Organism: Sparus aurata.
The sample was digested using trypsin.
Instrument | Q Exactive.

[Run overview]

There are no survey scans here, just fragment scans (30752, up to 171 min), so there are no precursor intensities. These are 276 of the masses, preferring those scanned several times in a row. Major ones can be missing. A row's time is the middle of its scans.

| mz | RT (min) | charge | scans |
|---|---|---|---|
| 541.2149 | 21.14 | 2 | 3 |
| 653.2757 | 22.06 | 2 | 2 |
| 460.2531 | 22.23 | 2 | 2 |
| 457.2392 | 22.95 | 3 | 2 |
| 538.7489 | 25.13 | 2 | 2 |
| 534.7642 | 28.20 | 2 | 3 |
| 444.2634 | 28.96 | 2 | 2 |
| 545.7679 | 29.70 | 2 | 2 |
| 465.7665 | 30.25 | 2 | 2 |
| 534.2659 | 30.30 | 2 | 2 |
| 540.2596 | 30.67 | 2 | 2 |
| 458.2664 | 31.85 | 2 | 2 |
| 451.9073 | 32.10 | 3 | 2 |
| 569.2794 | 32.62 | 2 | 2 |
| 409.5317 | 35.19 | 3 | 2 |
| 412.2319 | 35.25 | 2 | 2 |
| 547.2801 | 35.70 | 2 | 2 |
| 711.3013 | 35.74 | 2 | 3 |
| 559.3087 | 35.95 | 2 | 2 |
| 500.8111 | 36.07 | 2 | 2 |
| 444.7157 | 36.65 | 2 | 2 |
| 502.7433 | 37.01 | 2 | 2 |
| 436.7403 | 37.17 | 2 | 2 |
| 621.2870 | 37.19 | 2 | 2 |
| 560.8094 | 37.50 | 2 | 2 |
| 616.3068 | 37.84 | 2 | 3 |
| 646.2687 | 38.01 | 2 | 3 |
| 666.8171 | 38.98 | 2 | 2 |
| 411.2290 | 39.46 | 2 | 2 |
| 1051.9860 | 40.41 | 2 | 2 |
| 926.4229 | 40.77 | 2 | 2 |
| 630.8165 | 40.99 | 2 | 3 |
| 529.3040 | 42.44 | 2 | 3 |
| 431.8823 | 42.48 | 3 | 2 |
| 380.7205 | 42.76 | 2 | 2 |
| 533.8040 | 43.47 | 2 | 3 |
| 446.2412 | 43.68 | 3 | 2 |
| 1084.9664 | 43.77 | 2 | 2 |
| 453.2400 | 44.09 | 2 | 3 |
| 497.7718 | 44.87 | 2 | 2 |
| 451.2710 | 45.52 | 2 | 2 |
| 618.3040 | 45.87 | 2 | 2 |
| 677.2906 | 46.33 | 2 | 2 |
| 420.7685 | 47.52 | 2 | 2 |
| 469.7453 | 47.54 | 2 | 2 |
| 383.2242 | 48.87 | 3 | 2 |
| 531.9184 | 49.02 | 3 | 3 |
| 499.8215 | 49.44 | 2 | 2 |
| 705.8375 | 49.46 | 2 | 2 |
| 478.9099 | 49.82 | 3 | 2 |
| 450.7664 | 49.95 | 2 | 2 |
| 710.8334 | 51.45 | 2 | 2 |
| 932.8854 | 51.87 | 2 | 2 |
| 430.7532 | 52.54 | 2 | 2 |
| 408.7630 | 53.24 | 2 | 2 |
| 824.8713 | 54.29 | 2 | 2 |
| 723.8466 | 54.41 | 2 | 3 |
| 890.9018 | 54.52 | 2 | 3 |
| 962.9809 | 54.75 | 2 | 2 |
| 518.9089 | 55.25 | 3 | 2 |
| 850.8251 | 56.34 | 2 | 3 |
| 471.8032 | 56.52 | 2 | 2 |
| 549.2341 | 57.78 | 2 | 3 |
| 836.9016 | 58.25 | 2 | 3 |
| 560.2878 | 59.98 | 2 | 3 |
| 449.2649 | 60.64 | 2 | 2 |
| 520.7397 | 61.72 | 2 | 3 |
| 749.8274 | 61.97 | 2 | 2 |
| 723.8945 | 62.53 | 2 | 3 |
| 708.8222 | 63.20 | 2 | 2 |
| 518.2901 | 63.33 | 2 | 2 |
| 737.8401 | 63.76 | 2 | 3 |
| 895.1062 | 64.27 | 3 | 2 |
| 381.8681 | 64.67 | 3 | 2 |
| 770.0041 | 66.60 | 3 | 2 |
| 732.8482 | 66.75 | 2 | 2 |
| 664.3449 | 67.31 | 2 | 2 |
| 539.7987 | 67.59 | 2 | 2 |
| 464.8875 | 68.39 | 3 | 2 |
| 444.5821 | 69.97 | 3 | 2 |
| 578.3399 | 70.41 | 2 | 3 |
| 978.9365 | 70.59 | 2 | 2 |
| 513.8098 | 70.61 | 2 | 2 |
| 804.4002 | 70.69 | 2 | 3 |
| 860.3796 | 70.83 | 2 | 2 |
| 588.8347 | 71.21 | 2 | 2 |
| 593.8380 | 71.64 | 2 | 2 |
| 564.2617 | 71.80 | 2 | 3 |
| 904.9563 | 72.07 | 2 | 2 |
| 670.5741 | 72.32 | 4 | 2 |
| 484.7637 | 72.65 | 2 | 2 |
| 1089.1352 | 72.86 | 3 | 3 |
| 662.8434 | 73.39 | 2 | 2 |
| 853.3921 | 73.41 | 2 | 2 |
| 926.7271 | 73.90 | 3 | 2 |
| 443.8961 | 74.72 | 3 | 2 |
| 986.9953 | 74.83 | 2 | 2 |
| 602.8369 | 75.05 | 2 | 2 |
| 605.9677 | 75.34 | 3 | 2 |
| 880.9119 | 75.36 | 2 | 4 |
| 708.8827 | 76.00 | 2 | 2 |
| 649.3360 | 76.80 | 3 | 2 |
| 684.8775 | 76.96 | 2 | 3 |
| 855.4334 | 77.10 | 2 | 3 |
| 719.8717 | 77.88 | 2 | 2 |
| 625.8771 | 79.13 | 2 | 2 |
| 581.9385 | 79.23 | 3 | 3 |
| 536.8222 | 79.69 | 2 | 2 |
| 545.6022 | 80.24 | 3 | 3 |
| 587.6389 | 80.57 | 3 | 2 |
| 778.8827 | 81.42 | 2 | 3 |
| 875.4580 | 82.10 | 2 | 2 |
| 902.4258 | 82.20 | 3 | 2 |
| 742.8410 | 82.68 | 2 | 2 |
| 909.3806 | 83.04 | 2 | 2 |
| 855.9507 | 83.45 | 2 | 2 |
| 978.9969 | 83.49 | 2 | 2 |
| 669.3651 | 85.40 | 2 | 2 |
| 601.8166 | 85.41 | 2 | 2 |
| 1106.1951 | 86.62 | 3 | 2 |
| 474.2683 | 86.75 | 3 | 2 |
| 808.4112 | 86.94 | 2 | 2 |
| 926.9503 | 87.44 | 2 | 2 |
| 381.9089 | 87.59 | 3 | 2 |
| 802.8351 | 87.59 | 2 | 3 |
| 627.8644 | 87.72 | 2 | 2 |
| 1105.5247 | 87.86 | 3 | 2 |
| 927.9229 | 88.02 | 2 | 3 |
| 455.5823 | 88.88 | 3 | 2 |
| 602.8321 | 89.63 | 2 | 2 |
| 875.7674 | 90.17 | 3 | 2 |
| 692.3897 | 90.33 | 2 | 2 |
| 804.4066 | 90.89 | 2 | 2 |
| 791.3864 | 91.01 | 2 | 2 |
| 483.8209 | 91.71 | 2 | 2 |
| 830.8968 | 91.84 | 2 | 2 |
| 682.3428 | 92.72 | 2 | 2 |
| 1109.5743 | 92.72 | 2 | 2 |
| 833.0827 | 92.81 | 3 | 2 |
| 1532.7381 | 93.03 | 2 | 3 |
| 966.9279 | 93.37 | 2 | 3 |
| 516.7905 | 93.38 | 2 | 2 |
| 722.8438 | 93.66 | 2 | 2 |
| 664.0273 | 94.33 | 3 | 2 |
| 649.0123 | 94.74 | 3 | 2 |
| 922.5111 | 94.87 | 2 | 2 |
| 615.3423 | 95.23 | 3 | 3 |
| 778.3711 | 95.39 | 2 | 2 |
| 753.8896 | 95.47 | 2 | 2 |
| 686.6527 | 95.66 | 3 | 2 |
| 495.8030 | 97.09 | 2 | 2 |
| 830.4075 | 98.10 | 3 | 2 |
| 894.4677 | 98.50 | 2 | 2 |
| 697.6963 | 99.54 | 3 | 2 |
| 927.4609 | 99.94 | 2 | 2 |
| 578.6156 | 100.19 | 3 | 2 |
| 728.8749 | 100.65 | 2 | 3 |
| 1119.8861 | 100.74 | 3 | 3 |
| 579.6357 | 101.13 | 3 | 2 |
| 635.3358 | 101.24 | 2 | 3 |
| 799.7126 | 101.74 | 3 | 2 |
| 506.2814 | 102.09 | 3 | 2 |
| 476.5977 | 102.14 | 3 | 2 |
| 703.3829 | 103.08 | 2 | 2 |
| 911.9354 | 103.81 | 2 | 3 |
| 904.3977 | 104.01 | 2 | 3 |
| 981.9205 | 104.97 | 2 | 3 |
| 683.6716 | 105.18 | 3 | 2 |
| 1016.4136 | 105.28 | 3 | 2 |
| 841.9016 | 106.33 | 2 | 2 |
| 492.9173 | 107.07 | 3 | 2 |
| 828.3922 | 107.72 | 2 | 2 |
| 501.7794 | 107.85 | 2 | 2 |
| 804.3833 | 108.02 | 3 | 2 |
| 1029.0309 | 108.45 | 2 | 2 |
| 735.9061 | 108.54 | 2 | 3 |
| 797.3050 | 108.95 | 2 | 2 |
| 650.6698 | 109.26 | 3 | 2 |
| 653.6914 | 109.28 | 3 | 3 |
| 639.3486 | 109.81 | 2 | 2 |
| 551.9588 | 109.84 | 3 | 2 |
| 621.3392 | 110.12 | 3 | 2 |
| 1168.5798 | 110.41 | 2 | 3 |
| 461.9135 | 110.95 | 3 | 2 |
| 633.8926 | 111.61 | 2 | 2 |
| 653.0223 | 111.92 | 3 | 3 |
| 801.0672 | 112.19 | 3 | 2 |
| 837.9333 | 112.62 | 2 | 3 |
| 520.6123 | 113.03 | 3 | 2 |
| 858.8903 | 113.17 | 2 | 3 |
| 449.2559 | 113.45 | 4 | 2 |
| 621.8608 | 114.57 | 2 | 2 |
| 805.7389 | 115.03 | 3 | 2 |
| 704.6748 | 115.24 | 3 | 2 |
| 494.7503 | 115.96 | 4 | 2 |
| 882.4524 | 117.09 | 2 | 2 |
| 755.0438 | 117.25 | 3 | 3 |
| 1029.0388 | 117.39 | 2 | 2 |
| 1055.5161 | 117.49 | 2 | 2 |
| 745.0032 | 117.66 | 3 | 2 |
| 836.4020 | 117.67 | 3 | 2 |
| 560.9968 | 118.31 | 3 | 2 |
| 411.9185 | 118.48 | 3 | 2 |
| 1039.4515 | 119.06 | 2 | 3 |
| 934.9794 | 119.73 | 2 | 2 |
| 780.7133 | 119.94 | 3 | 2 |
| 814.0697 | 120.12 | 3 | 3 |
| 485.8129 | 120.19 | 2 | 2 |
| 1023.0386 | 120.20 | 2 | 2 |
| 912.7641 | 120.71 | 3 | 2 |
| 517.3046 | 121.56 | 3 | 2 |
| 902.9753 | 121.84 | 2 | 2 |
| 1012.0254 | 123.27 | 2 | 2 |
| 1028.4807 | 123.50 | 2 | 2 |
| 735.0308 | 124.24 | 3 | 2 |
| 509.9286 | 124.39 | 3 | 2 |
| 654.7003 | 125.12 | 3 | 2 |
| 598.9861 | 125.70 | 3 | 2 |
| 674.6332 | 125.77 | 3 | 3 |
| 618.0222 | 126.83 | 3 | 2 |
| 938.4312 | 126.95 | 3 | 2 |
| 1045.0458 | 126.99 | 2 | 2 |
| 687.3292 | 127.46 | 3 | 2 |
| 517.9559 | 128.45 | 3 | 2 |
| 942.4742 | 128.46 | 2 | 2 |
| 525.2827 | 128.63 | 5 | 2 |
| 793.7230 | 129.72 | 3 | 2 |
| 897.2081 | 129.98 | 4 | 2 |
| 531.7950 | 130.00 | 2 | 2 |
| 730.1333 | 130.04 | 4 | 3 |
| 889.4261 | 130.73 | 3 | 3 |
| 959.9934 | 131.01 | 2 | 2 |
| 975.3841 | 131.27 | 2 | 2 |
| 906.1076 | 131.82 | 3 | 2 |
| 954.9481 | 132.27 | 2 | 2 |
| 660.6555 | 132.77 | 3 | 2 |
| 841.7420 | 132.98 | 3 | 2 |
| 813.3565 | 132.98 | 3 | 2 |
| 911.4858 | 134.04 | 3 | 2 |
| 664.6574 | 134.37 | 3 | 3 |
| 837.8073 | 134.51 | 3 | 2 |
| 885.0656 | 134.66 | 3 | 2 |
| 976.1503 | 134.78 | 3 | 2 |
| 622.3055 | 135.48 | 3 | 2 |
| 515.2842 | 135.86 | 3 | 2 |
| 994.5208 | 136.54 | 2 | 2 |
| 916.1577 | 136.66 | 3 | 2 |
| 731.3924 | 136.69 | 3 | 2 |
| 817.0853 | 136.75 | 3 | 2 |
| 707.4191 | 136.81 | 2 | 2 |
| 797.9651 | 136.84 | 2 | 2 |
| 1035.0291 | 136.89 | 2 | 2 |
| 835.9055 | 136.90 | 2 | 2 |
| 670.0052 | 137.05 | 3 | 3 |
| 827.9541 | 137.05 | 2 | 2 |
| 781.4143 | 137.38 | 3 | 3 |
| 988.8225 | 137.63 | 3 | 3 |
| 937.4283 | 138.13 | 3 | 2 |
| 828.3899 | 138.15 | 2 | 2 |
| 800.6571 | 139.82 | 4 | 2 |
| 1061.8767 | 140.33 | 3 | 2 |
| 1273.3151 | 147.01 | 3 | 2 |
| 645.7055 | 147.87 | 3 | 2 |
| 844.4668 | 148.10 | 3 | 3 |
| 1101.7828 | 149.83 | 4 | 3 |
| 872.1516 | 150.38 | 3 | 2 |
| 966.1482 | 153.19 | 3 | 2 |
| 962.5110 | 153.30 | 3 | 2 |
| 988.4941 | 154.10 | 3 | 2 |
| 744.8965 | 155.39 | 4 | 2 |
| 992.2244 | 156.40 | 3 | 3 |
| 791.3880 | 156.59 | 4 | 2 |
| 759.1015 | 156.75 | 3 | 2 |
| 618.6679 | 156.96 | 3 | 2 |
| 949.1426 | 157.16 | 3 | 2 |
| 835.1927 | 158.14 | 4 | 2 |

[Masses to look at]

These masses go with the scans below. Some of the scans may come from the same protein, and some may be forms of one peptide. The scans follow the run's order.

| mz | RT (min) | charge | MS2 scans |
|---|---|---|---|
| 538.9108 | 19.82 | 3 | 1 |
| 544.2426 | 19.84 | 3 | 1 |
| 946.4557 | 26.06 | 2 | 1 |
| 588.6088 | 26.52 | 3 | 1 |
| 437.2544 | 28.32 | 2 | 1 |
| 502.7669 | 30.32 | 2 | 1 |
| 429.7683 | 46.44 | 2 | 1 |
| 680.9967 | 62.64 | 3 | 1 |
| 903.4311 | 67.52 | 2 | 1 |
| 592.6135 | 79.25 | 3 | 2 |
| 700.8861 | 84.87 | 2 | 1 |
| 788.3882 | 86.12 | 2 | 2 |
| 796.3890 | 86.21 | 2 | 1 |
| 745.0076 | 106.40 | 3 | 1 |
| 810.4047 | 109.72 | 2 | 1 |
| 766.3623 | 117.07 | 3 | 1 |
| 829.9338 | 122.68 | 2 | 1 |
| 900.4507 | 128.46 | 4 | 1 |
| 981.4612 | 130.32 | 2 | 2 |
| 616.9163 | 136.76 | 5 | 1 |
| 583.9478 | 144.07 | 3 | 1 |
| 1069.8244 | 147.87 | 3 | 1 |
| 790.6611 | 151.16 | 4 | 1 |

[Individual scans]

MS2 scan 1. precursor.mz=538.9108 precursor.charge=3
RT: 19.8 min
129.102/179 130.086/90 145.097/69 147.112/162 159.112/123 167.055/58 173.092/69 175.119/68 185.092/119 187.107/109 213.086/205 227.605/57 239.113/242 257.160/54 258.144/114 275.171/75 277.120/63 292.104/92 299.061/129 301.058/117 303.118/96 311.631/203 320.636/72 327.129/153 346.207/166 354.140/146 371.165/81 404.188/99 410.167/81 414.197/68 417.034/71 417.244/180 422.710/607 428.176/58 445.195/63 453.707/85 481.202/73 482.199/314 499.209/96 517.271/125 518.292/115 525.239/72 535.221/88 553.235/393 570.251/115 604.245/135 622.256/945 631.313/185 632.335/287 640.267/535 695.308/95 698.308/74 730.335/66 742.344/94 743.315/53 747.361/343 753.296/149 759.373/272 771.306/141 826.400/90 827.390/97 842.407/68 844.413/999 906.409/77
Annotation:
| m/z | ion |
|---|---|
| 147.112 | y1 +K |
| 275.171 | y2 +Q |
| 346.207 | y3 +A |
| 417.244 | y4 +A |
| 518.292 | y5 +T |
| 632.335 | y6 +N |
| 747.361 | y7 +D |
| 844.413 | y8 +P |
| 422.710 | y8++ |
| 239.113 | b2 +HT |
| 354.140 | b3 +D |
| 482.199 | b4 +Q |
| 553.235 | b5 +A |
| 277.120 | b5++ |
| 640.267 | b6 +S |
| 320.636 | b6++ |
| 771.306 | b7 +M |
| 129.102 | y1-H2O |
| 130.086 | y1-NH3 |
| 257.160 | y2-H2O |
| 258.144 | y2-NH3 |
| 730.335 | y7-NH3 |
| 826.400 | y8-H2O |
| 827.390 | y8-NH3 |
| 414.197 | y8-NH3++ |
| 535.221 | b5-H2O |
| 622.256 | b6-H2O |
| 311.631 | b6-H2O++ |
| 753.296 | b7-H2O |
| 525.239 | a5 |
| 743.315 | a7 |
| 145.097 | int(TA-CO) |
| 173.092 | int(TA) |
| 185.092 | int(PD-CO) |
| 213.086 | int(PD) |
| 327.129 | int(PDN) |
| 428.176 | int(PDNT) |
| 499.209 | int(PDNTA) |
| 570.251 | int(PDNTAA) |
Candidates, best first:
#1 HTDQASMPDNTAAQK	confident

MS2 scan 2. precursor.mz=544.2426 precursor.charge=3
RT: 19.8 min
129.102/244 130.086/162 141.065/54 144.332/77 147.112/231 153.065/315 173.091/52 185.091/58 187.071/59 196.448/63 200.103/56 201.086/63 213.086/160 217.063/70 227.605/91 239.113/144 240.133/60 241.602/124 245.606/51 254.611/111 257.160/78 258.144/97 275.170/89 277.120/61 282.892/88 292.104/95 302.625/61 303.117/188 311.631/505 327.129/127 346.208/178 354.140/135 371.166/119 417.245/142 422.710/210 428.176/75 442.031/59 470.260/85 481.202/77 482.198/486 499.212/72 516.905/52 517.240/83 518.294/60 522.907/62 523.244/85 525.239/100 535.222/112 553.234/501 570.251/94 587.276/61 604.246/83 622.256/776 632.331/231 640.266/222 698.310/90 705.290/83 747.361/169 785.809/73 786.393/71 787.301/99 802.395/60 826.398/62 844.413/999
Against scan 1, this peptide measures about 16.00 Da heavier. The peaks in common include scan 1's y2, y3, y4, y5, y6, y7, y8 and y8++. Moved by the same mass: that scan's b7 to 787.301.
Annotation:
| m/z | ion |
|---|---|
| 147.112 | y1 +K |
| 275.170 | y2 +Q |
| 346.208 | y3 +A |
| 417.245 | y4 +A |
| 518.294 | y5 +T |
| 632.331 | y6 +N |
| 747.361 | y7 +D |
| 844.413 | y8 +P |
| 422.710 | y8++ |
| 239.113 | b2 +HT |
| 354.140 | b3 +D |
| 482.198 | b4 +Q |
| 241.602 | b4++ |
| 553.234 | b5 +A |
| 277.120 | b5++ |
| 640.266 | b6 +S |
| 787.301 | b7 +M(ox) |
| 129.102 | y1-H2O |
| 130.086 | y1-NH3 |
| 257.160 | y2-H2O |
| 258.144 | y2-NH3 |
| 826.398 | y8-H2O |
| 535.222 | b5-H2O |
| 622.256 | b6-H2O |
| 311.631 | b6-H2O++ |
| 525.239 | a5 |
| 522.907 | precursor-CH4SO+++ |
| 173.091 | int(TA) |
| 185.091 | int(PD-CO) |
| 200.103 | int(QA) |
| 213.086 | int(PD) |
| 327.129 | int(PDN) |
| 428.176 | int(PDNT) |
| 499.212 | int(PDNTA) |
| 570.251 | int(PDNTAA) |
| 523.244 | precursor-CH4SO+++ isotope |
Candidates, best first:
#1 HTDQASM(ox)PDNTAAQK	confident

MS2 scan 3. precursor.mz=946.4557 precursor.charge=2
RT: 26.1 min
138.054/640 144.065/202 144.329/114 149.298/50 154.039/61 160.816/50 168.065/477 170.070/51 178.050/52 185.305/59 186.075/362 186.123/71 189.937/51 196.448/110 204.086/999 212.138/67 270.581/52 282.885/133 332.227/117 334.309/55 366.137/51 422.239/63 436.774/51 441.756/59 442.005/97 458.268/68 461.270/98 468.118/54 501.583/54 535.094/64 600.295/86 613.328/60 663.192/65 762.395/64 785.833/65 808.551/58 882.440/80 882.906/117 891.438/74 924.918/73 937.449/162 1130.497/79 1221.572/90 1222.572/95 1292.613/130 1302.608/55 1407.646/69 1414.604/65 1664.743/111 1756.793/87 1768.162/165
Annotation:
| m/z | ion |
|---|---|
| 332.227 | y3 +GKK |
| 461.270 | y4 +E |
| 762.395 | y7 +TAE |
| 891.438 | y8 +E |
| 1221.572 | y11 +GC(cam)L |
| 1292.613 | y12 +A |
| 1407.646 | y13 +D |
| 1664.743 | y15 +EQ |
| 600.295 | b5 |
| 1130.497 | b10 |
| 1302.608 | b12 +TA |
| 1414.604 | b13-NH3 |
| 937.449 | precursor-H2O++ |
| 1222.572 | y11 isotope |
Candidates, best first:
#1 KVEQDAGC(cam)LETAEEGKK	confident

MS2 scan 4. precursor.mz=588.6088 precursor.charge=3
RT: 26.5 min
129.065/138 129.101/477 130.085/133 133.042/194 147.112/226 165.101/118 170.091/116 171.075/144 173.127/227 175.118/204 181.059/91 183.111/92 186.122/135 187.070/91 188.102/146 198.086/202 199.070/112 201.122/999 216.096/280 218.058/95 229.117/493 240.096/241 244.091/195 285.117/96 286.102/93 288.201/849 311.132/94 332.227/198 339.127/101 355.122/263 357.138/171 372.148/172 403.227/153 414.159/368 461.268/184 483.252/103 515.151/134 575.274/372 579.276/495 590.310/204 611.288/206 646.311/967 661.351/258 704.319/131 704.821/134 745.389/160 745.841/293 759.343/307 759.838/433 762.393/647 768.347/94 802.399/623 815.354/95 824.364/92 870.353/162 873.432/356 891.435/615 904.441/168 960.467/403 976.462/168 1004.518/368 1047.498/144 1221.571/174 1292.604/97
Compared with scan 3, this peptide measures about 128.09 Da lighter. The peaks in common include that scan's y3, y4, y7, y8, y11 and y12.
Annotation:
| m/z | ion |
|---|---|
| 147.112 | y1 +K |
| 332.227 | y3 +GK |
| 461.268 | y4 +E |
| 590.310 | y5 +E |
| 661.351 | y6 +A |
| 762.393 | y7 +T |
| 891.435 | y8 +E |
| 1004.518 | y9 +L |
| 1221.571 | y11 +GC(cam) |
| 611.288 | y11++ |
| 1292.604 | y12 +A |
| 704.319 | y13++ +D |
| 768.347 | y14++ +Q |
| 229.117 | b2 +VE |
| 129.101 | y1-H2O |
| 130.085 | y1-NH3 |
| 873.432 | y8-H2O |
| 759.343 | y14-H2O++ |
| 759.838 | y14-NH3++ |
| 201.122 | a2 |
| 244.091 | int(DAG) |
| 372.148 | int(QDAG) |
| 133.042 | immonium C(cam) |
| 704.821 | y13++ isotope |
Candidates, best first:
#1 VEQDAGC(cam)LETAEEGKK	confident

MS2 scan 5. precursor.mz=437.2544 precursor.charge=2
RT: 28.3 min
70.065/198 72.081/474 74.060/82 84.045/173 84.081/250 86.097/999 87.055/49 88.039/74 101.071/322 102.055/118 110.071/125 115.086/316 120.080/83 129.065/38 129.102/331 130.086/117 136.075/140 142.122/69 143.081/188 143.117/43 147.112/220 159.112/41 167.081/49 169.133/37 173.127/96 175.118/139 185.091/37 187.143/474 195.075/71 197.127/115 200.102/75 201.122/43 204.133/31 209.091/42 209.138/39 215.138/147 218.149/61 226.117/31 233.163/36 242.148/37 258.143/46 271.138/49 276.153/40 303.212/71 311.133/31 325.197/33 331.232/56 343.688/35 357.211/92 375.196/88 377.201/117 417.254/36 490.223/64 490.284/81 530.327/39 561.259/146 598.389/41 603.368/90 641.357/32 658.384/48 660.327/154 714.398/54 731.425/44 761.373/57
Annotation:
| m/z | ion |
|---|---|
| 147.112 | y1 +K |
| 276.153 | y2 +E |
| 377.201 | y3 +T |
| 490.284 | y4 +L |
| 603.368 | y5 +L |
| 731.425 | y6 +Q |
| 143.081 | b2 +AA |
| 271.138 | b3 +Q |
| 129.102 | y1-H2O |
| 130.086 | y1-NH3 |
| 258.143 | y2-H2O |
| 714.398 | y6-NH3 |
| 357.211 | y6-H2O++ |
| 115.086 | a2 |
| 74.060 | immonium T |
| 84.045 | immonium E-H2O |
| 84.081 | immonium K-NH3 |
| 86.097 | immonium L/I |
| 101.071 | immonium Q |
| 102.055 | immonium E |
Candidates, best first:
#1 AAQLLTEK	confident

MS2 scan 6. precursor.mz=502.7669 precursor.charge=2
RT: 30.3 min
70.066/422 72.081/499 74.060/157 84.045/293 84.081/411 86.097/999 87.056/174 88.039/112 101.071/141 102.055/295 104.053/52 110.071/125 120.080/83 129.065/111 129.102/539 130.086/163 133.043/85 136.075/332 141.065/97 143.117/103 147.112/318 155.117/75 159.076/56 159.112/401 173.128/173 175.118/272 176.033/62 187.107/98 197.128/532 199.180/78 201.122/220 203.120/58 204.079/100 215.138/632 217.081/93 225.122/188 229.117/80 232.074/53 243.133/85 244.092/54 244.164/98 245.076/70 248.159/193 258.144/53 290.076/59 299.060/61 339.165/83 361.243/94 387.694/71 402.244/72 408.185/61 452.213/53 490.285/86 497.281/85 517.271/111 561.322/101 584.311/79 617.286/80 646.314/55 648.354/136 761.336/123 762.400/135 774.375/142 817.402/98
Annotation:
| m/z | ion |
|---|---|
| 147.112 | y1 +K |
| 248.159 | y2 +T |
| 361.243 | y3 +L |
| 490.285 | y4 +E |
| 561.322 | y5 +A |
| 648.354 | y6 +S |
| 762.400 | y7 +N |
| 243.133 | b2 +EL |
| 129.102 | y1-H2O |
| 130.086 | y1-NH3 |
| 225.122 | b2-H2O |
| 339.165 | b3-H2O |
| 102.055 | a1 |
| 215.138 | a2 |
| 74.060 | immonium T |
| 84.045 | immonium E-H2O |
| 84.081 | immonium K-NH3 |
| 86.097 | immonium L/I |
| 87.056 | immonium N |
Candidates, best first:
#1 ELNSAELTK	confident

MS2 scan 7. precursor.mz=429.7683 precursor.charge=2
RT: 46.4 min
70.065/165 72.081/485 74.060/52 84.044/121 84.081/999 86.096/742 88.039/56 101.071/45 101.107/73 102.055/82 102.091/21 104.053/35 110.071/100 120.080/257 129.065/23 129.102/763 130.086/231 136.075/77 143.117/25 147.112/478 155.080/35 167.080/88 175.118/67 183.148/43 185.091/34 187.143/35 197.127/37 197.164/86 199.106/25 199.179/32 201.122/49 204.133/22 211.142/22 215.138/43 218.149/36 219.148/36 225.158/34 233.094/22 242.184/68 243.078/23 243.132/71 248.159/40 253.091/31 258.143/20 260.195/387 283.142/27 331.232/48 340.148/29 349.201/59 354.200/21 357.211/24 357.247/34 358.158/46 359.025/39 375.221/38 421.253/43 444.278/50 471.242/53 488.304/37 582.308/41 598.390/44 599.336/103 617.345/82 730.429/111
Annotation:
| m/z | ion |
|---|---|
| 147.112 | y1 +K |
| 260.195 | y2 +L |
| 375.221 | y3 +D |
| 488.304 | y4 +L |
| 617.345 | y5 +E |
| 730.429 | y6 +L |
| 242.184 | b2 +KL |
| 599.336 | b5 +ELD |
| 129.102 | y1-H2O |
| 130.086 | y1-NH3 |
| 357.211 | y3-H2O |
| 225.158 | b2-NH3 |
| 354.200 | b3-NH3 |
| 582.308 | b5-NH3 |
| 101.107 | a1 |
| 421.253 | precursor-NH3++ |
| 340.148 | int(ELD-H2O) |
| 358.158 | int(ELD) |
| 471.242 | int(LELD) |
| 84.044 | immonium E-H2O |
| 84.081 | immonium K-NH3 |
| 86.096 | immonium L/I |
| 88.039 | immonium D |
| 102.055 | immonium E |
Candidates, best first:
#1 KLELDLK	possible
#2 KIELDIK	possible
Leucine and isoleucine cannot be told apart here.

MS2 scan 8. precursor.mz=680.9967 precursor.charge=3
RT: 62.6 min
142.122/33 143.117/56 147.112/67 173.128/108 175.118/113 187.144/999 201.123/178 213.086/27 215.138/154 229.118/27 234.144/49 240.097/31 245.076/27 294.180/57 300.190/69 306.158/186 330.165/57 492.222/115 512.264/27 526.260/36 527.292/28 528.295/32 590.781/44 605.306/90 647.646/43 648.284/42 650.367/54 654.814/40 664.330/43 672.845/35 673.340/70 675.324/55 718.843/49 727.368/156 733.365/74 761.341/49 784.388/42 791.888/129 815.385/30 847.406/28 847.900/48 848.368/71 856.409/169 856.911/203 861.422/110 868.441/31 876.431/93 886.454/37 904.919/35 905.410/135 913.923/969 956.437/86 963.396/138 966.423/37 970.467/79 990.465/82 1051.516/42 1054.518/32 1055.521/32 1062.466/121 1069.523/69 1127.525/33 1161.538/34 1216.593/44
Annotation:
| m/z | ion |
|---|---|
| 175.118 | y1 +R |
| 306.158 | y2 +M |
| 492.222 | y4 +GE |
| 605.306 | y5 +L |
| 733.365 | y6 +Q |
| 861.422 | y7 +Q |
| 990.465 | y8 +E |
| 1127.525 | y9 +H |
| 727.368 | y12++ +ARV |
| 791.888 | y13++ +E |
| 856.409 | y14++ +E |
| 913.923 | y15++ +D |
| 970.467 | y16++ +L |
| 215.138 | b2 +TL |
| 330.165 | b3 +D |
| 815.385 | b7 |
| 1051.516 | b9 +VH |
| 526.260 | b9++ |
| 590.781 | b10++ +E |
| 654.814 | b11++ +Q |
| 718.843 | b12++ +Q |
| 847.406 | y14-H2O++ |
| 847.900 | y14-NH3++ |
| 904.919 | y15-H2O++ |
| 905.410 | y15-NH3++ |
| 187.144 | a2 |
| 675.324 | precursor-NH3+++ |
| 201.123 | int(LD-CO) |
| 229.118 | int(LD) |
| 245.076 | int(DE) |
| 856.911 | y14++ isotope |
Candidates, best first:
#1 TLDEEARVHEQQLGEMR	confident

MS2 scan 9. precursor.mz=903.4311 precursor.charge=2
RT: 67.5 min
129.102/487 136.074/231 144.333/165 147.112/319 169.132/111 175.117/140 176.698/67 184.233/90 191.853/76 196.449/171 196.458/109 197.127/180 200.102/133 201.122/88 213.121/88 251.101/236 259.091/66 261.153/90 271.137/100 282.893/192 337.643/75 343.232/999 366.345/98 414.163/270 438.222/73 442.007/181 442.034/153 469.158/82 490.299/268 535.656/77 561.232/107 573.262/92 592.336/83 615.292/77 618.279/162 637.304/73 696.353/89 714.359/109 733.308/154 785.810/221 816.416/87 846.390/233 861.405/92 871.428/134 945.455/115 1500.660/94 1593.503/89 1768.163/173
Annotation:
| m/z | ion |
|---|---|
| 147.112 | y1 +K |
| 261.153 | y2 +N |
| 618.279 | y5 +DQN |
| 733.308 | y6 +D |
| 846.390 | y7 +L |
| 945.455 | y8 +V |
| 615.292 | b5 |
| 714.359 | b6 +V |
| 861.405 | b7 +M(ox) |
| 129.102 | y1-H2O |
| 1500.660 | y13-CH4SO |
| 696.353 | b6-H2O |
| 343.232 | a3 |
| 871.428 | precursor-CH4SO++ |
Candidates, best first:
#1 KIEEDVM(ox)VLDDQNNK	confident

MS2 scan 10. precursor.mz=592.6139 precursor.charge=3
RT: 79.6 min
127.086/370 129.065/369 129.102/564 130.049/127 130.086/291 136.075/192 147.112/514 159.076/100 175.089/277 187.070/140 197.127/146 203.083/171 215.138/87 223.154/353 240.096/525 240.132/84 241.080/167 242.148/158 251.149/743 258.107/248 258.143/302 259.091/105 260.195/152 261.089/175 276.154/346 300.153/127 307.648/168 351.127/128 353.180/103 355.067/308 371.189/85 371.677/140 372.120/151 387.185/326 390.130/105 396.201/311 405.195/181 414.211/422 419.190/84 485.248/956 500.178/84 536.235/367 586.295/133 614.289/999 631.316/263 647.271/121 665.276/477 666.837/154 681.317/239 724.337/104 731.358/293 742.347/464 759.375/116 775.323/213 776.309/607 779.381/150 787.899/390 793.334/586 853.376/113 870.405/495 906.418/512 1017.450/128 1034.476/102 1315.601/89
Annotation:
| m/z | ion |
|---|---|
| 147.112 | y1 +K |
| 276.154 | y2 +E |
| 405.195 | y3 +E |
| 536.235 | y4 +M |
| 665.276 | y5 +E |
| 793.334 | y6 +Q |
| 906.418 | y7 +L |
| 1034.476 | y8 +Q |
| 251.149 | b2 +HL |
| 414.211 | b3 +Y |
| 485.248 | b4 +A |
| 614.289 | b5 +E |
| 307.648 | b5++ |
| 742.347 | b6 +Q |
| 371.677 | b6++ |
| 870.405 | b7 +Q |
| 129.102 | y1-H2O |
| 130.086 | y1-NH3 |
| 258.143 | y2-H2O |
| 387.185 | y3-H2O |
| 647.271 | y5-H2O |
| 775.323 | y6-H2O |
| 776.309 | y6-NH3 |
| 1017.450 | y8-NH3 |
| 396.201 | b3-H2O |
| 724.337 | b6-H2O |
| 853.376 | b7-NH3 |
| 223.154 | a2 |
| 586.295 | a5 |
| 240.096 | int(EQ-H2O) |
| 241.080 | int(EE-H2O) |
| 242.148 | int(QL) |
| 258.107 | int(EQ) |
| 259.091 | int(EE) |
| 261.089 | int(EM) |
| 353.180 | int(LQE-H2O) |
| 371.189 | int(LQE) |
| 372.120 | int(EME-H2O) |
| 390.130 | int(EME) |
| 136.075 | immonium Y |
Candidates, best first:
#1 HLYAEQQLQEMEEK	confident

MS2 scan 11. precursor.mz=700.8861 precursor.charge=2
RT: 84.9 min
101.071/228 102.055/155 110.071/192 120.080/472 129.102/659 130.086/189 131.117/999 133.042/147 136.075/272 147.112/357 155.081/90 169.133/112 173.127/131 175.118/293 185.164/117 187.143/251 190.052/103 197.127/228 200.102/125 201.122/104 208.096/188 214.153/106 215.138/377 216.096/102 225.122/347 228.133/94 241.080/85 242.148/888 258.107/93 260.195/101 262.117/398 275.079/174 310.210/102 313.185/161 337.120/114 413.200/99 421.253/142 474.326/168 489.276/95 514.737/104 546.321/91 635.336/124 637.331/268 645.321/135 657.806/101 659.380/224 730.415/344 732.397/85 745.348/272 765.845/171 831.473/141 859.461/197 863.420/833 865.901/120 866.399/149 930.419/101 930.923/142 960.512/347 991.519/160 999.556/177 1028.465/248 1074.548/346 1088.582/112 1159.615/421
Annotation:
| m/z | ion |
|---|---|
| 147.112 | y1 +K |
| 260.195 | y2 +L |
| 474.326 | y4 +TL |
| 831.473 | y7 +DEI |
| 960.512 | y8 +E |
| 1088.582 | y9 +Q |
| 1159.615 | y10 +A |
| 242.148 | b2 +LQ |
| 313.185 | b3 +A |
| 129.102 | y1-H2O |
| 130.086 | y1-NH3 |
| 635.336 | y11-H2O++ |
| 225.122 | b2-NH3 |
| 214.153 | a2 |
| 101.071 | immonium Q |
| 102.055 | immonium E |
Candidates, best first:
#1 LQAQEDEITLLK	confident

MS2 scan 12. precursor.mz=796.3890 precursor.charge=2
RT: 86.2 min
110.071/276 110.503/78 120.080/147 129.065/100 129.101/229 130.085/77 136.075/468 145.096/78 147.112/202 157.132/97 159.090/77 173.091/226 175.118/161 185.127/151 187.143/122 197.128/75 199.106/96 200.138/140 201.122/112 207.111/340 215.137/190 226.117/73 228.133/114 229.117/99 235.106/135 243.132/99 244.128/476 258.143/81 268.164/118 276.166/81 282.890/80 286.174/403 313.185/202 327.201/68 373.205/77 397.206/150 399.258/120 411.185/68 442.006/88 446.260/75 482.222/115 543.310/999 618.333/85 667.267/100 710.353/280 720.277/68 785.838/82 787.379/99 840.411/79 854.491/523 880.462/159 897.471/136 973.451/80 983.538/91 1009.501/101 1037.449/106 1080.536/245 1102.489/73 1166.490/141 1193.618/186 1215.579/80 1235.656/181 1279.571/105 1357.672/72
Annotation:
| m/z | ion |
|---|---|
| 175.118 | y1 +R |
| 276.166 | y2 +T |
| 667.267 | y5 +DM(ox)E |
| 1037.449 | y8 +EQL |
| 1166.490 | y9 +E |
| 1279.571 | y10 +L |
| 185.127 | b2 +IA |
| 313.185 | b3 +Q |
| 973.451 | y8-CH4SO |
| 1102.489 | y9-CH4SO |
| 1215.579 | y10-CH4SO |
| 157.132 | a2 |
| 787.379 | precursor-H2O++ |
Candidates, best first:
#1 IAQLEEQLDM(ox)ETR	probable

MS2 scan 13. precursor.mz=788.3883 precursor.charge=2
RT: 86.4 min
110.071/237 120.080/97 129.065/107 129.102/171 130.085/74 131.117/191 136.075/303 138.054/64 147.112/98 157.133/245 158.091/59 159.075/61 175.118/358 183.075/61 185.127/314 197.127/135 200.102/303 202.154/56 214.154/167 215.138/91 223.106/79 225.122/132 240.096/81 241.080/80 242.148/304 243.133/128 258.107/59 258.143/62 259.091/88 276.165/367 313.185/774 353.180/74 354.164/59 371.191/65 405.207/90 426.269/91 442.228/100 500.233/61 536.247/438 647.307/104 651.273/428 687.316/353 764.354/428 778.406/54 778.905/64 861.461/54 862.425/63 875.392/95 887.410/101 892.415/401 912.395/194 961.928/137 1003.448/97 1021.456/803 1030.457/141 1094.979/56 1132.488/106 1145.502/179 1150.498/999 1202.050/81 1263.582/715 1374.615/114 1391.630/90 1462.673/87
Against scan 12, this peptide measures about 16.00 Da lighter. Recurring here: scan 12's b2, b3, y1 and y2. Moved by the same mass: that scan's y5 to 651.273, y8 to 1021.456, y9 to 1150.498, y10 to 1263.582.
Annotation:
| m/z | ion |
|---|---|
| 175.118 | y1 +R |
| 276.165 | y2 +T |
| 405.207 | y3 +E |
| 536.247 | y4 +M |
| 651.273 | y5 +D |
| 764.354 | y6 +L |
| 892.415 | y7 +Q |
| 1021.456 | y8 +E |
| 1150.498 | y9 +E |
| 1263.582 | y10 +L |
| 1391.630 | y11 +Q |
| 1462.673 | y12 +A |
| 185.127 | b2 +IA |
| 313.185 | b3 +Q |
| 426.269 | b4 +L |
| 158.091 | y1-NH3 |
| 875.392 | y7-NH3 |
| 1003.448 | y8-H2O |
| 1132.488 | y9-H2O |
| 1374.615 | y11-NH3 |
| 687.316 | y11-H2O++ |
| 157.133 | a2 |
| 200.102 | int(AQ) |
| 214.154 | int(QL-CO) |
| 215.138 | int(LE-CO) |
| 225.122 | int(LE-H2O) |
| 240.096 | int(EQ-H2O) |
| 241.080 | int(EE-H2O) |
| 242.148 | int(QL) |
| 243.133 | int(LE) |
| 258.107 | int(EQ) |
| 259.091 | int(EE) |
| 353.180 | int(QLE-H2O) |
| 371.191 | int(QLE) |
| 442.228 | int(AQLE) |
| 500.233 | int(QLEE) |
Candidates, best first:
#1 IAQLEEQLDMETR	confident

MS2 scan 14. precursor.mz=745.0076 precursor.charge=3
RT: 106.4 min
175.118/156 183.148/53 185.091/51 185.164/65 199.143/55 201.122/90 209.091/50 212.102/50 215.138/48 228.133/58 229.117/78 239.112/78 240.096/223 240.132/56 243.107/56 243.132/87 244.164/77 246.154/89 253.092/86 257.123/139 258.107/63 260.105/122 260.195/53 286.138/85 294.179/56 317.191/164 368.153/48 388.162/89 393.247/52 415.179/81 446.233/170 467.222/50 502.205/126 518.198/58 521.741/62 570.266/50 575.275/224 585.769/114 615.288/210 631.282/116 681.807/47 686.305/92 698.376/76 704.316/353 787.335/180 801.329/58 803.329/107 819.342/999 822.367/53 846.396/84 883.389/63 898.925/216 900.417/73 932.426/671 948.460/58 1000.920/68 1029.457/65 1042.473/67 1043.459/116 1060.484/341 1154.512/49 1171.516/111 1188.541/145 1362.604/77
Annotation:
| m/z | ion |
|---|---|
| 175.118 | y1 +R |
| 246.154 | y2 +A |
| 317.191 | y3 +A |
| 446.233 | y4 +E |
| 575.275 | y5 +E |
| 704.316 | y6 +E |
| 819.342 | y7 +D |
| 932.426 | y8 +L |
| 1060.484 | y9 +Q |
| 1188.541 | y10 +Q |
| 518.198 | b4 |
| 631.282 | b5 +I |
| 803.329 | b7 +GD |
| 686.305 | y6-H2O |
| 801.329 | y7-H2O |
| 1042.473 | y9-H2O |
| 1043.459 | y9-NH3 |
| 521.741 | y9-H2O++ |
| 1171.516 | y10-NH3 |
| 585.769 | y10-H2O++ |
| 212.102 | b2-CH4SO |
| 201.122 | int(DL-CO) |
| 215.138 | int(LE-CO) |
| 228.133 | int(NI) |
| 229.117 | int(DL) |
| 240.096 | int(EQ-H2O) |
| 243.107 | int(QN) |
| 243.132 | int(LE) |
| 257.123 | int(QQ) |
| 258.107 | int(EQ) |
| 286.138 | int(IGD) |
| 415.179 | int(GDLE) |
Candidates, best first:
#1 M(ox)QQNIGDLEQQLDEEEAAR	confident

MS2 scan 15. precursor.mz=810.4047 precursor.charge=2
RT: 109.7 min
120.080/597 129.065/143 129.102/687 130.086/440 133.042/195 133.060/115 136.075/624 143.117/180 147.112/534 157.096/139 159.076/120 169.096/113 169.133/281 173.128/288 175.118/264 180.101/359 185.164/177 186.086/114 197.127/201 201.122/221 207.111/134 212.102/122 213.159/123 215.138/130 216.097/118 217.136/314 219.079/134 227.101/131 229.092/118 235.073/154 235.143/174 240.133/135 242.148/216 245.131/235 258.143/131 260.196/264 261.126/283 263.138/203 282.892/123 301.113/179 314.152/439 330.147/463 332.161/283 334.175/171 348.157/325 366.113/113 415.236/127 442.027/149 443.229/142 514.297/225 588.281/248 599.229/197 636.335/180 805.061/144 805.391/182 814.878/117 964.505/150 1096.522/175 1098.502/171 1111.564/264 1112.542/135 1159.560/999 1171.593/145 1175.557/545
Annotation:
| m/z | ion |
|---|---|
| 147.112 | y1 +K |
| 260.196 | y2 +L |
| 1175.557 | y10 |
| 588.281 | y10++ |
| 245.131 | b2 +IM |
| 332.161 | b3 +S |
| 129.102 | y1-H2O |
| 130.086 | y1-NH3 |
| 1111.564 | y10-CH4SO |
| 314.152 | b3-H2O |
| 217.136 | a2 |
| 599.229 | int(PEDEQ) |
Candidates, best first:
#1 IMSIPEDEQIGM(ox)LK	likely
#2 IM(ox)SIPEDEQIGMLK	unlikely
Localization is not certain.

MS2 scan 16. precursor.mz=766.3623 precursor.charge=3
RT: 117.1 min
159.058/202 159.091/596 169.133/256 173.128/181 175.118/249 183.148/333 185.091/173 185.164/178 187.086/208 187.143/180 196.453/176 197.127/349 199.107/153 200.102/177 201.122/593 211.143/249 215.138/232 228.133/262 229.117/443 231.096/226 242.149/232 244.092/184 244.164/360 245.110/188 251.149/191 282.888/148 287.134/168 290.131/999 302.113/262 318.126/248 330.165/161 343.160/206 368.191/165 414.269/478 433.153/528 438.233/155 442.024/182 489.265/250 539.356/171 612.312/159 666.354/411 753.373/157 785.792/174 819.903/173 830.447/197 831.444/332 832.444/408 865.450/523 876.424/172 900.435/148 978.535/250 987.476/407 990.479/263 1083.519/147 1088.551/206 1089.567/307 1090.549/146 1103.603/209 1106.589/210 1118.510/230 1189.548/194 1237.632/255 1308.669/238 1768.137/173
Annotation:
| m/z | ion |
|---|---|
| 414.269 | y4 |
| 666.354 | y6 +HD |
| 865.450 | y8 +AQ |
| 978.535 | y9 +I |
| 1106.589 | y10 +Q |
| 1237.632 | y11 +M |
| 1308.669 | y12 +A |
| 876.424 | y16++ |
| 990.479 | y18++ +DL |
| 1083.519 | y19++ +W |
| 318.126 | b2 +MW |
| 433.153 | b3 +D |
| 1089.567 | y10-NH3 |
| 290.131 | a2 |
| 343.160 | int(DLN) |
| 159.091 | immonium W |
Candidates, best first:
#1 MWDLNSNQAMQIAQHDGPIK	confident

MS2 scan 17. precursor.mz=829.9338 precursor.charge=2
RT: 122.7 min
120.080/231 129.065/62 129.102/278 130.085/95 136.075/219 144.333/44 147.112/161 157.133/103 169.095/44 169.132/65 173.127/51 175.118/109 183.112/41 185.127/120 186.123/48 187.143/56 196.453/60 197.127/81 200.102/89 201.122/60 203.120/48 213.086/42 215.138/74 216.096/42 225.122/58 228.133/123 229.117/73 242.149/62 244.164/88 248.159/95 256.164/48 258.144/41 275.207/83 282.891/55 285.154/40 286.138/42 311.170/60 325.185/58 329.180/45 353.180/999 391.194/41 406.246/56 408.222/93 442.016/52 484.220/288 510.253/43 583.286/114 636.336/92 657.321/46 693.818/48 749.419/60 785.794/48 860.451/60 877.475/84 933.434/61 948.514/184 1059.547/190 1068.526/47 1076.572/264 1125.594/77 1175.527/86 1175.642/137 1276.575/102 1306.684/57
Annotation:
| m/z | ion |
|---|---|
| 147.112 | y1 +K |
| 275.207 | y2 +K |
| 406.246 | y3 +M |
| 636.336 | y5 +TE |
| 749.419 | y6 +L |
| 877.475 | y7 +Q |
| 948.514 | y8 +A |
| 1076.572 | y9 +Q |
| 1175.642 | y10 +V |
| 1306.684 | y11 +M |
| 225.122 | b2 +(pyro)-QL |
| 353.180 | b3 +Q |
| 484.220 | b4 +M |
| 583.286 | b5 +V |
| 129.102 | y1-H2O |
| 130.085 | y1-NH3 |
| 860.451 | y7-NH3 |
| 1059.547 | y9-NH3 |
| 197.127 | a2 |
| 325.185 | a3 |
| 187.143 | int(LT-CO) |
| 200.102 | int(QA) |
| 215.138 | int(LT) |
| 228.133 | int(VQ) |
| 242.149 | int(LQ) |
Candidates, best first:
#1 (pyro)-QLQMVQAQLTEMKK	confident

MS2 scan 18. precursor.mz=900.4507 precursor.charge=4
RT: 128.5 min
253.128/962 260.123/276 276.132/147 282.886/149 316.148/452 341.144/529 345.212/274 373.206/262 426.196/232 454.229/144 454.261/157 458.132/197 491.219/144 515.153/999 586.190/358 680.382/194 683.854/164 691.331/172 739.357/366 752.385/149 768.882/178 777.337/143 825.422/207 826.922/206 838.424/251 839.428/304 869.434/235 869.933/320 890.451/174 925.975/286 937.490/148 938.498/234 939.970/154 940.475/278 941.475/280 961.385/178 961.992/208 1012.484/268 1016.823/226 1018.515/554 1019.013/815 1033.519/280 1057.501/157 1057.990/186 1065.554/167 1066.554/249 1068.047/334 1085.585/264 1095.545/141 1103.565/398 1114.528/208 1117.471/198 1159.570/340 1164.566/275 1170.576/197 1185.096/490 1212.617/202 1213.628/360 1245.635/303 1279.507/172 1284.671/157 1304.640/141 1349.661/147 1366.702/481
Annotation:
| m/z | ion |
|---|---|
| 491.219 | y5 |
| 691.331 | y7 +TV |
| 1033.519 | y11 |
| 1170.576 | y12 +H |
| 1366.702 | y14 +PV |
| 683.854 | y14++ |
| 752.385 | y15++ +H |
| 869.434 | y17++ +SF |
| 925.975 | y18++ +I |
| 1018.515 | y20++ +NA |
| 1068.047 | y21++ +V |
| 1103.565 | y22++ +A |
| 1185.096 | y23++ +Y |
| 941.475 | y27+++ |
| 777.337 | b8 |
| 1117.471 | b11 +PQD |
| 1349.661 | y14-NH3 |
| 341.144 | int(PQD) |
| 454.229 | int(PQDI) |
| 869.933 | y17++ isotope |
| 1019.013 | y20++ isotope |
Candidates, best first:
#1 SNGTNTTTPQDIYAVNAISFHPVHGTLATVGSDGR	probable

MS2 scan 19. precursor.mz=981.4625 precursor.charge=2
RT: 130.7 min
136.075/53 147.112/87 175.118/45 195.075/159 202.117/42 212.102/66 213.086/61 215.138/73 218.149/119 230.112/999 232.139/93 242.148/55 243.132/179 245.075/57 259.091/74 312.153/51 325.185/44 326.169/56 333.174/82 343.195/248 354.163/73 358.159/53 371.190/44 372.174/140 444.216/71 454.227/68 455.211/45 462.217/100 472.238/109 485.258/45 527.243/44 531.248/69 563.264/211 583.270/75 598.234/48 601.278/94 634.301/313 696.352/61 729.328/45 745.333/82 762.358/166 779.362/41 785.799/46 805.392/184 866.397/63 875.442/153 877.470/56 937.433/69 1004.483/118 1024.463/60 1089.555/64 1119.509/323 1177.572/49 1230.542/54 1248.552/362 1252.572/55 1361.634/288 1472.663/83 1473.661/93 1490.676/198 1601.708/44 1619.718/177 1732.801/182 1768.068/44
Annotation:
| m/z | ion |
|---|---|
| 147.112 | y1 +K |
| 218.149 | y2 +A |
| 333.174 | y3 +D |
| 462.217 | y4 +E |
| 563.264 | y5 +T |
| 634.301 | y6 +A |
| 762.358 | y7 +Q |
| 875.442 | y8 +L |
| 1004.483 | y9 +E |
| 1119.509 | y10 +D |
| 1248.552 | y11 +E |
| 1361.634 | y12 +L |
| 1490.676 | y13 +E |
| 1619.718 | y14 +E |
| 1732.801 | y15 +L |
| 230.112 | b2 +TQ |
| 343.195 | b3 +L |
| 472.238 | b4 +E |
| 601.278 | b5 +E |
| 745.333 | y7-NH3 |
| 1230.542 | y11-H2O |
| 1472.663 | y13-H2O |
| 1473.661 | y13-NH3 |
| 1601.708 | y14-H2O |
| 212.102 | b2-H2O |
| 213.086 | b2-NH3 |
| 325.185 | b3-H2O |
| 326.169 | b3-NH3 |
| 454.227 | b4-H2O |
| 455.211 | b4-NH3 |
| 583.270 | b5-H2O |
| 696.352 | b6-H2O |
| 202.117 | a2 |
| 215.138 | int(LE-CO) |
| 242.148 | int(QL) |
| 243.132 | int(LE) |
| 245.075 | int(ED) |
| 259.091 | int(EE) |
| 354.163 | int(LEE-H2O) |
| 358.159 | int(LED) |
| 371.190 | int(QLE) |
| 372.174 | int(LEE) |
| 485.258 | int(LEEL) |
Candidates, best first:
#1 TQLEELEDELQATEDAK	confident

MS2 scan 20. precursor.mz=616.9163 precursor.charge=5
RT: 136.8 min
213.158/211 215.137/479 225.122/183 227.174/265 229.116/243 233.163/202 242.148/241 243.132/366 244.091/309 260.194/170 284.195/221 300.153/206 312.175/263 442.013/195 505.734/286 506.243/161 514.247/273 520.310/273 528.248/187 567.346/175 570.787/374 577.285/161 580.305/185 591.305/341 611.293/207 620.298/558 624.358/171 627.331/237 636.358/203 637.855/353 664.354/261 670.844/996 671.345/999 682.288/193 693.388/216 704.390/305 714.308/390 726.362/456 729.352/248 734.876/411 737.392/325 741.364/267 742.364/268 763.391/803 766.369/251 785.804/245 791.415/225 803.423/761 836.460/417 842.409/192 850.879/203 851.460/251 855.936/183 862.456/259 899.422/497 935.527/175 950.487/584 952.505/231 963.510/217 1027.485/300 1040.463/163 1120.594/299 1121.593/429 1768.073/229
Annotation:
| m/z | ion |
|---|---|
| 312.175 | y2 +HR |
| 528.248 | y4 +SE |
| 714.308 | y6 +GE |
| 842.409 | y7 +K |
| 899.422 | y8 +G |
| 1027.485 | y9 +Q |
| 514.247 | y9++ |
| 570.787 | y10++ +L |
| 627.331 | y11++ +L |
| 670.844 | y12++ +S |
| 734.876 | y13++ +Q |
| 791.415 | y14++ +L |
| 855.936 | y15++ +E |
| 591.305 | y26^5 |
| 505.734 | y9-NH3++ |
| 726.362 | y13-NH3++ |
| 1040.463 | b9-NH3 |
| 620.298 | b11-H2O++ |
| 741.364 | b13-H2O++ |
| 671.345 | y12++ isotope |
Candidates, best first:
#1 QALESERNELSIELQSLLQGKGESEHR	probable

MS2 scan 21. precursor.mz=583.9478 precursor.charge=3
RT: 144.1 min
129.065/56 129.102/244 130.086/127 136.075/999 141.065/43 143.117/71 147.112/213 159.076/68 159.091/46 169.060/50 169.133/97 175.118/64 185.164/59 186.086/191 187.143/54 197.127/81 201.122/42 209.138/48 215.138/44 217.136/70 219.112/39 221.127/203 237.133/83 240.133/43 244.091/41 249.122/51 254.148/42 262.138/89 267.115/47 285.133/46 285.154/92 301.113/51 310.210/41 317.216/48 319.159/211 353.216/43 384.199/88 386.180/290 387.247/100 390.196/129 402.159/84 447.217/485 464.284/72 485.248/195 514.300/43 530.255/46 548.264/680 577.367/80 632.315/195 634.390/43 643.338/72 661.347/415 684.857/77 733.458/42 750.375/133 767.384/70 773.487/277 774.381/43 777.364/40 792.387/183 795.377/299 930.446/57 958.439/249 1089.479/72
Annotation:
| m/z | ion |
|---|---|
| 147.112 | y1 +K |
| 262.138 | y2 +D |
| 319.159 | y3 +G |
| 390.196 | y4 +A |
| 447.217 | y5 +G |
| 548.264 | y6 +T |
| 661.347 | y7 +L |
| 792.387 | y8 +M |
| 249.122 | b2 +TF |
| 386.180 | b3 +H |
| 485.248 | b4 +V |
| 632.315 | b5 +F |
| 795.377 | b6 +Y |
| 958.439 | b7 +Y |
| 1089.479 | b8 +M |
| 129.102 | y1-H2O |
| 130.086 | y1-NH3 |
| 530.255 | y6-H2O |
| 643.338 | y7-H2O |
| 774.381 | y8-H2O |
| 777.364 | b6-H2O |
| 221.127 | a2 |
| 767.384 | a6 |
| 930.446 | a7 |
| 129.065 | int(GA) |
| 141.065 | int(TG-H2O) |
| 159.076 | int(TG) |
| 186.086 | int(GAG) |
| 187.143 | int(LT-CO) |
| 197.127 | int(LT-H2O) |
| 209.138 | int(HV-CO) |
| 215.138 | int(LT) |
| 237.133 | int(HV) |
| 244.091 | int(AGD) |
| 285.133 | int(FH) |
| 301.113 | int(GAGD) |
| 384.199 | int(FHV) |
| 136.075 | immonium Y |
Candidates, best first:
#1 TFHVFYYMLTGAGDK	confident

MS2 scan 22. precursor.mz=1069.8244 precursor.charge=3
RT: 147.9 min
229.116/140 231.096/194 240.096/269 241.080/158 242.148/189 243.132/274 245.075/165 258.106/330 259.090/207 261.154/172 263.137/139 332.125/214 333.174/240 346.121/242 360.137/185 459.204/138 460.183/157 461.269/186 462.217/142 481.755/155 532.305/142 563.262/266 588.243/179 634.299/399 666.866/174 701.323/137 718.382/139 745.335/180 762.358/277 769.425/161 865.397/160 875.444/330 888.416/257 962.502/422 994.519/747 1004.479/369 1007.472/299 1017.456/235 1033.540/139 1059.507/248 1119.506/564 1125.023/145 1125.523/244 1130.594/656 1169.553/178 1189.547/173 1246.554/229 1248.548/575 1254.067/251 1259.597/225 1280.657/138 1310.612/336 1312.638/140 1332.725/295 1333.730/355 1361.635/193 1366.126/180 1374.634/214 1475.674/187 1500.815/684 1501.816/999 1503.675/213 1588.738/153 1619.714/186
Relative to scan 19, the neutral mass is about 1245.54 Da heavier. Recurring here: that scan's y6, y7, y8, y9, y10, y11, y12 and y14. Shifted by that mass: that scan's b3 to 1588.738 (b13 here).
Annotation:
| m/z | ion |
|---|---|
| 333.174 | y3 +DAK |
| 462.217 | y4 +E |
| 563.262 | y5 +T |
| 634.299 | y6 +A |
| 762.358 | y7 +Q |
| 875.444 | y8 +L |
| 1004.479 | y9 +E |
| 1119.506 | y10 +D |
| 1248.548 | y11 +E |
| 1361.635 | y12 +L |
| 1619.714 | y14 +EE |
| 1059.507 | y18++ |
| 1125.023 | y19++ +M |
| 1189.547 | y20++ +E |
| 1254.067 | y21++ +E |
| 1310.612 | y22++ +L |
| 1374.634 | y23++ +Q |
| 332.125 | b3 +AME |
| 460.183 | b4 +Q |
| 588.243 | b5 +Q |
| 701.323 | b6 +L |
| 1246.554 | b10 |
| 1588.738 | b13 +TQL |
| 745.335 | y7-NH3 |
| 1366.126 | y23-NH3++ |
| 346.121 | int(TED) |
| 1125.523 | y19++ isotope |
Candidates, best first:
#1 AMEQQLEEMRTQLEELEDELQATEDAK	confident

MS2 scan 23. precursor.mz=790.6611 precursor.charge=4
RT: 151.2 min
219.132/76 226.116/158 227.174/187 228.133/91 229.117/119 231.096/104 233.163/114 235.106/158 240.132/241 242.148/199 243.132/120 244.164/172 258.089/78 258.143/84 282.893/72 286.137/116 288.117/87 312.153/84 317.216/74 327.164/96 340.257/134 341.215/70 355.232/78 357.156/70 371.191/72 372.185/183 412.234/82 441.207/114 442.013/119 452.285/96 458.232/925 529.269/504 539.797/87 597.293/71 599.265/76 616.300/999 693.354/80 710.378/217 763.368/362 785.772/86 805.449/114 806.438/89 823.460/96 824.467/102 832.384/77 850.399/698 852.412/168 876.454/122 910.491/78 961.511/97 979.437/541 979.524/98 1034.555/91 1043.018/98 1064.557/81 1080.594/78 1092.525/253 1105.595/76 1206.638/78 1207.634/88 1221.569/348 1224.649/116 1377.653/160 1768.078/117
Annotation: none made
Candidates, best first: no peptide assigned

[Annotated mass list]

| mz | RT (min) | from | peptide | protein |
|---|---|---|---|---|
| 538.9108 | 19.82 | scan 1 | HTDQASMPDNTAAQK | MYH9 |
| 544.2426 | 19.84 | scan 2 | HTDQASM(ox)PDNTAAQK | MYH9 |
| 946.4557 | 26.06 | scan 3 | KVEQDAGC(cam)LETAEEGKK | MYH9 |
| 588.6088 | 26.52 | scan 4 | VEQDAGC(cam)LETAEEGKK | MYH9 |
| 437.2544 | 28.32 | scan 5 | AAQLLTEK | MYH9 |
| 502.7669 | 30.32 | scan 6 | ELNSAELTK | EIF4G1 |
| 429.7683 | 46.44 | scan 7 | KLELDLK (I or L uncertain) | MYH9 |
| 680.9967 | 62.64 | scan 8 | TLDEEARVHEQQLGEMR | MYH9 |
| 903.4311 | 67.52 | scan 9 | KIEEDVM(ox)VLDDQNNK | MYH9 |
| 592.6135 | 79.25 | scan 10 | HLYAEQQLQEMEEK | MYH9 |
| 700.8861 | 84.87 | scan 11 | LQAQEDEITLLK | EML3 |
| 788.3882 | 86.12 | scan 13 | IAQLEEQLDMETR | MYH9 |
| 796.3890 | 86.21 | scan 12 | IAQLEEQLDM(ox)ETR | MYH9 |
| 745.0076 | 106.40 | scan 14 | M(ox)QQNIGDLEQQLDEEEAAR | MYH9 |
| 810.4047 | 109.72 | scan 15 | IMSIPEDEQIGM(ox)LK (site uncertain) | MYH9 |
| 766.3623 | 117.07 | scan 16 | MWDLNSNQAMQIAQHDGPIK | RAE1 |
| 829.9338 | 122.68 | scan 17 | (pyro)-QLQMVQAQLTEMKK | MYH9 |
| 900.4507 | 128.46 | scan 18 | SNGTNTTTPQDIYAVNAISFHPVHGTLATVGSDGR | RAE1 |
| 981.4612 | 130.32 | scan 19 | TQLEELEDELQATEDAK | MYH9 |
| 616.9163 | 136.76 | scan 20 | QALESERNELSIELQSLLQGKGESEHR | MYH9 |
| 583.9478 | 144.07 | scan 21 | TFHVFYYMLTGAGDK | MYH9 |
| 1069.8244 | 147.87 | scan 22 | AMEQQLEEMRTQLEELEDELQATEDAK | MYH9 |
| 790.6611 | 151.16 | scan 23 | unlabelled | - |

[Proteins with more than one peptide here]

- Scans 1, 2, 3, 4, 5, 7, 8, 9, 10, 12, 13, 14, 15, 17, 19, 20, 21 and 22: 16 peptides of Myosin-9 (MYH9, A0A671YF98). These scans cover residues 274-288, 329-342, 360-374, 870-883, 940-947, 950-968, 984-998, 1179-1195, 1224-1250, 1362-1392, 1533-1559, 1618-1624 and 1820-1832 of its 1961 residues.
- Scans 16 and 18: 2 peptides of Rae1 protein homolog (RAE1, A0A671TL94). These scans cover residues 112-131 and 262-296 of its 368 residues.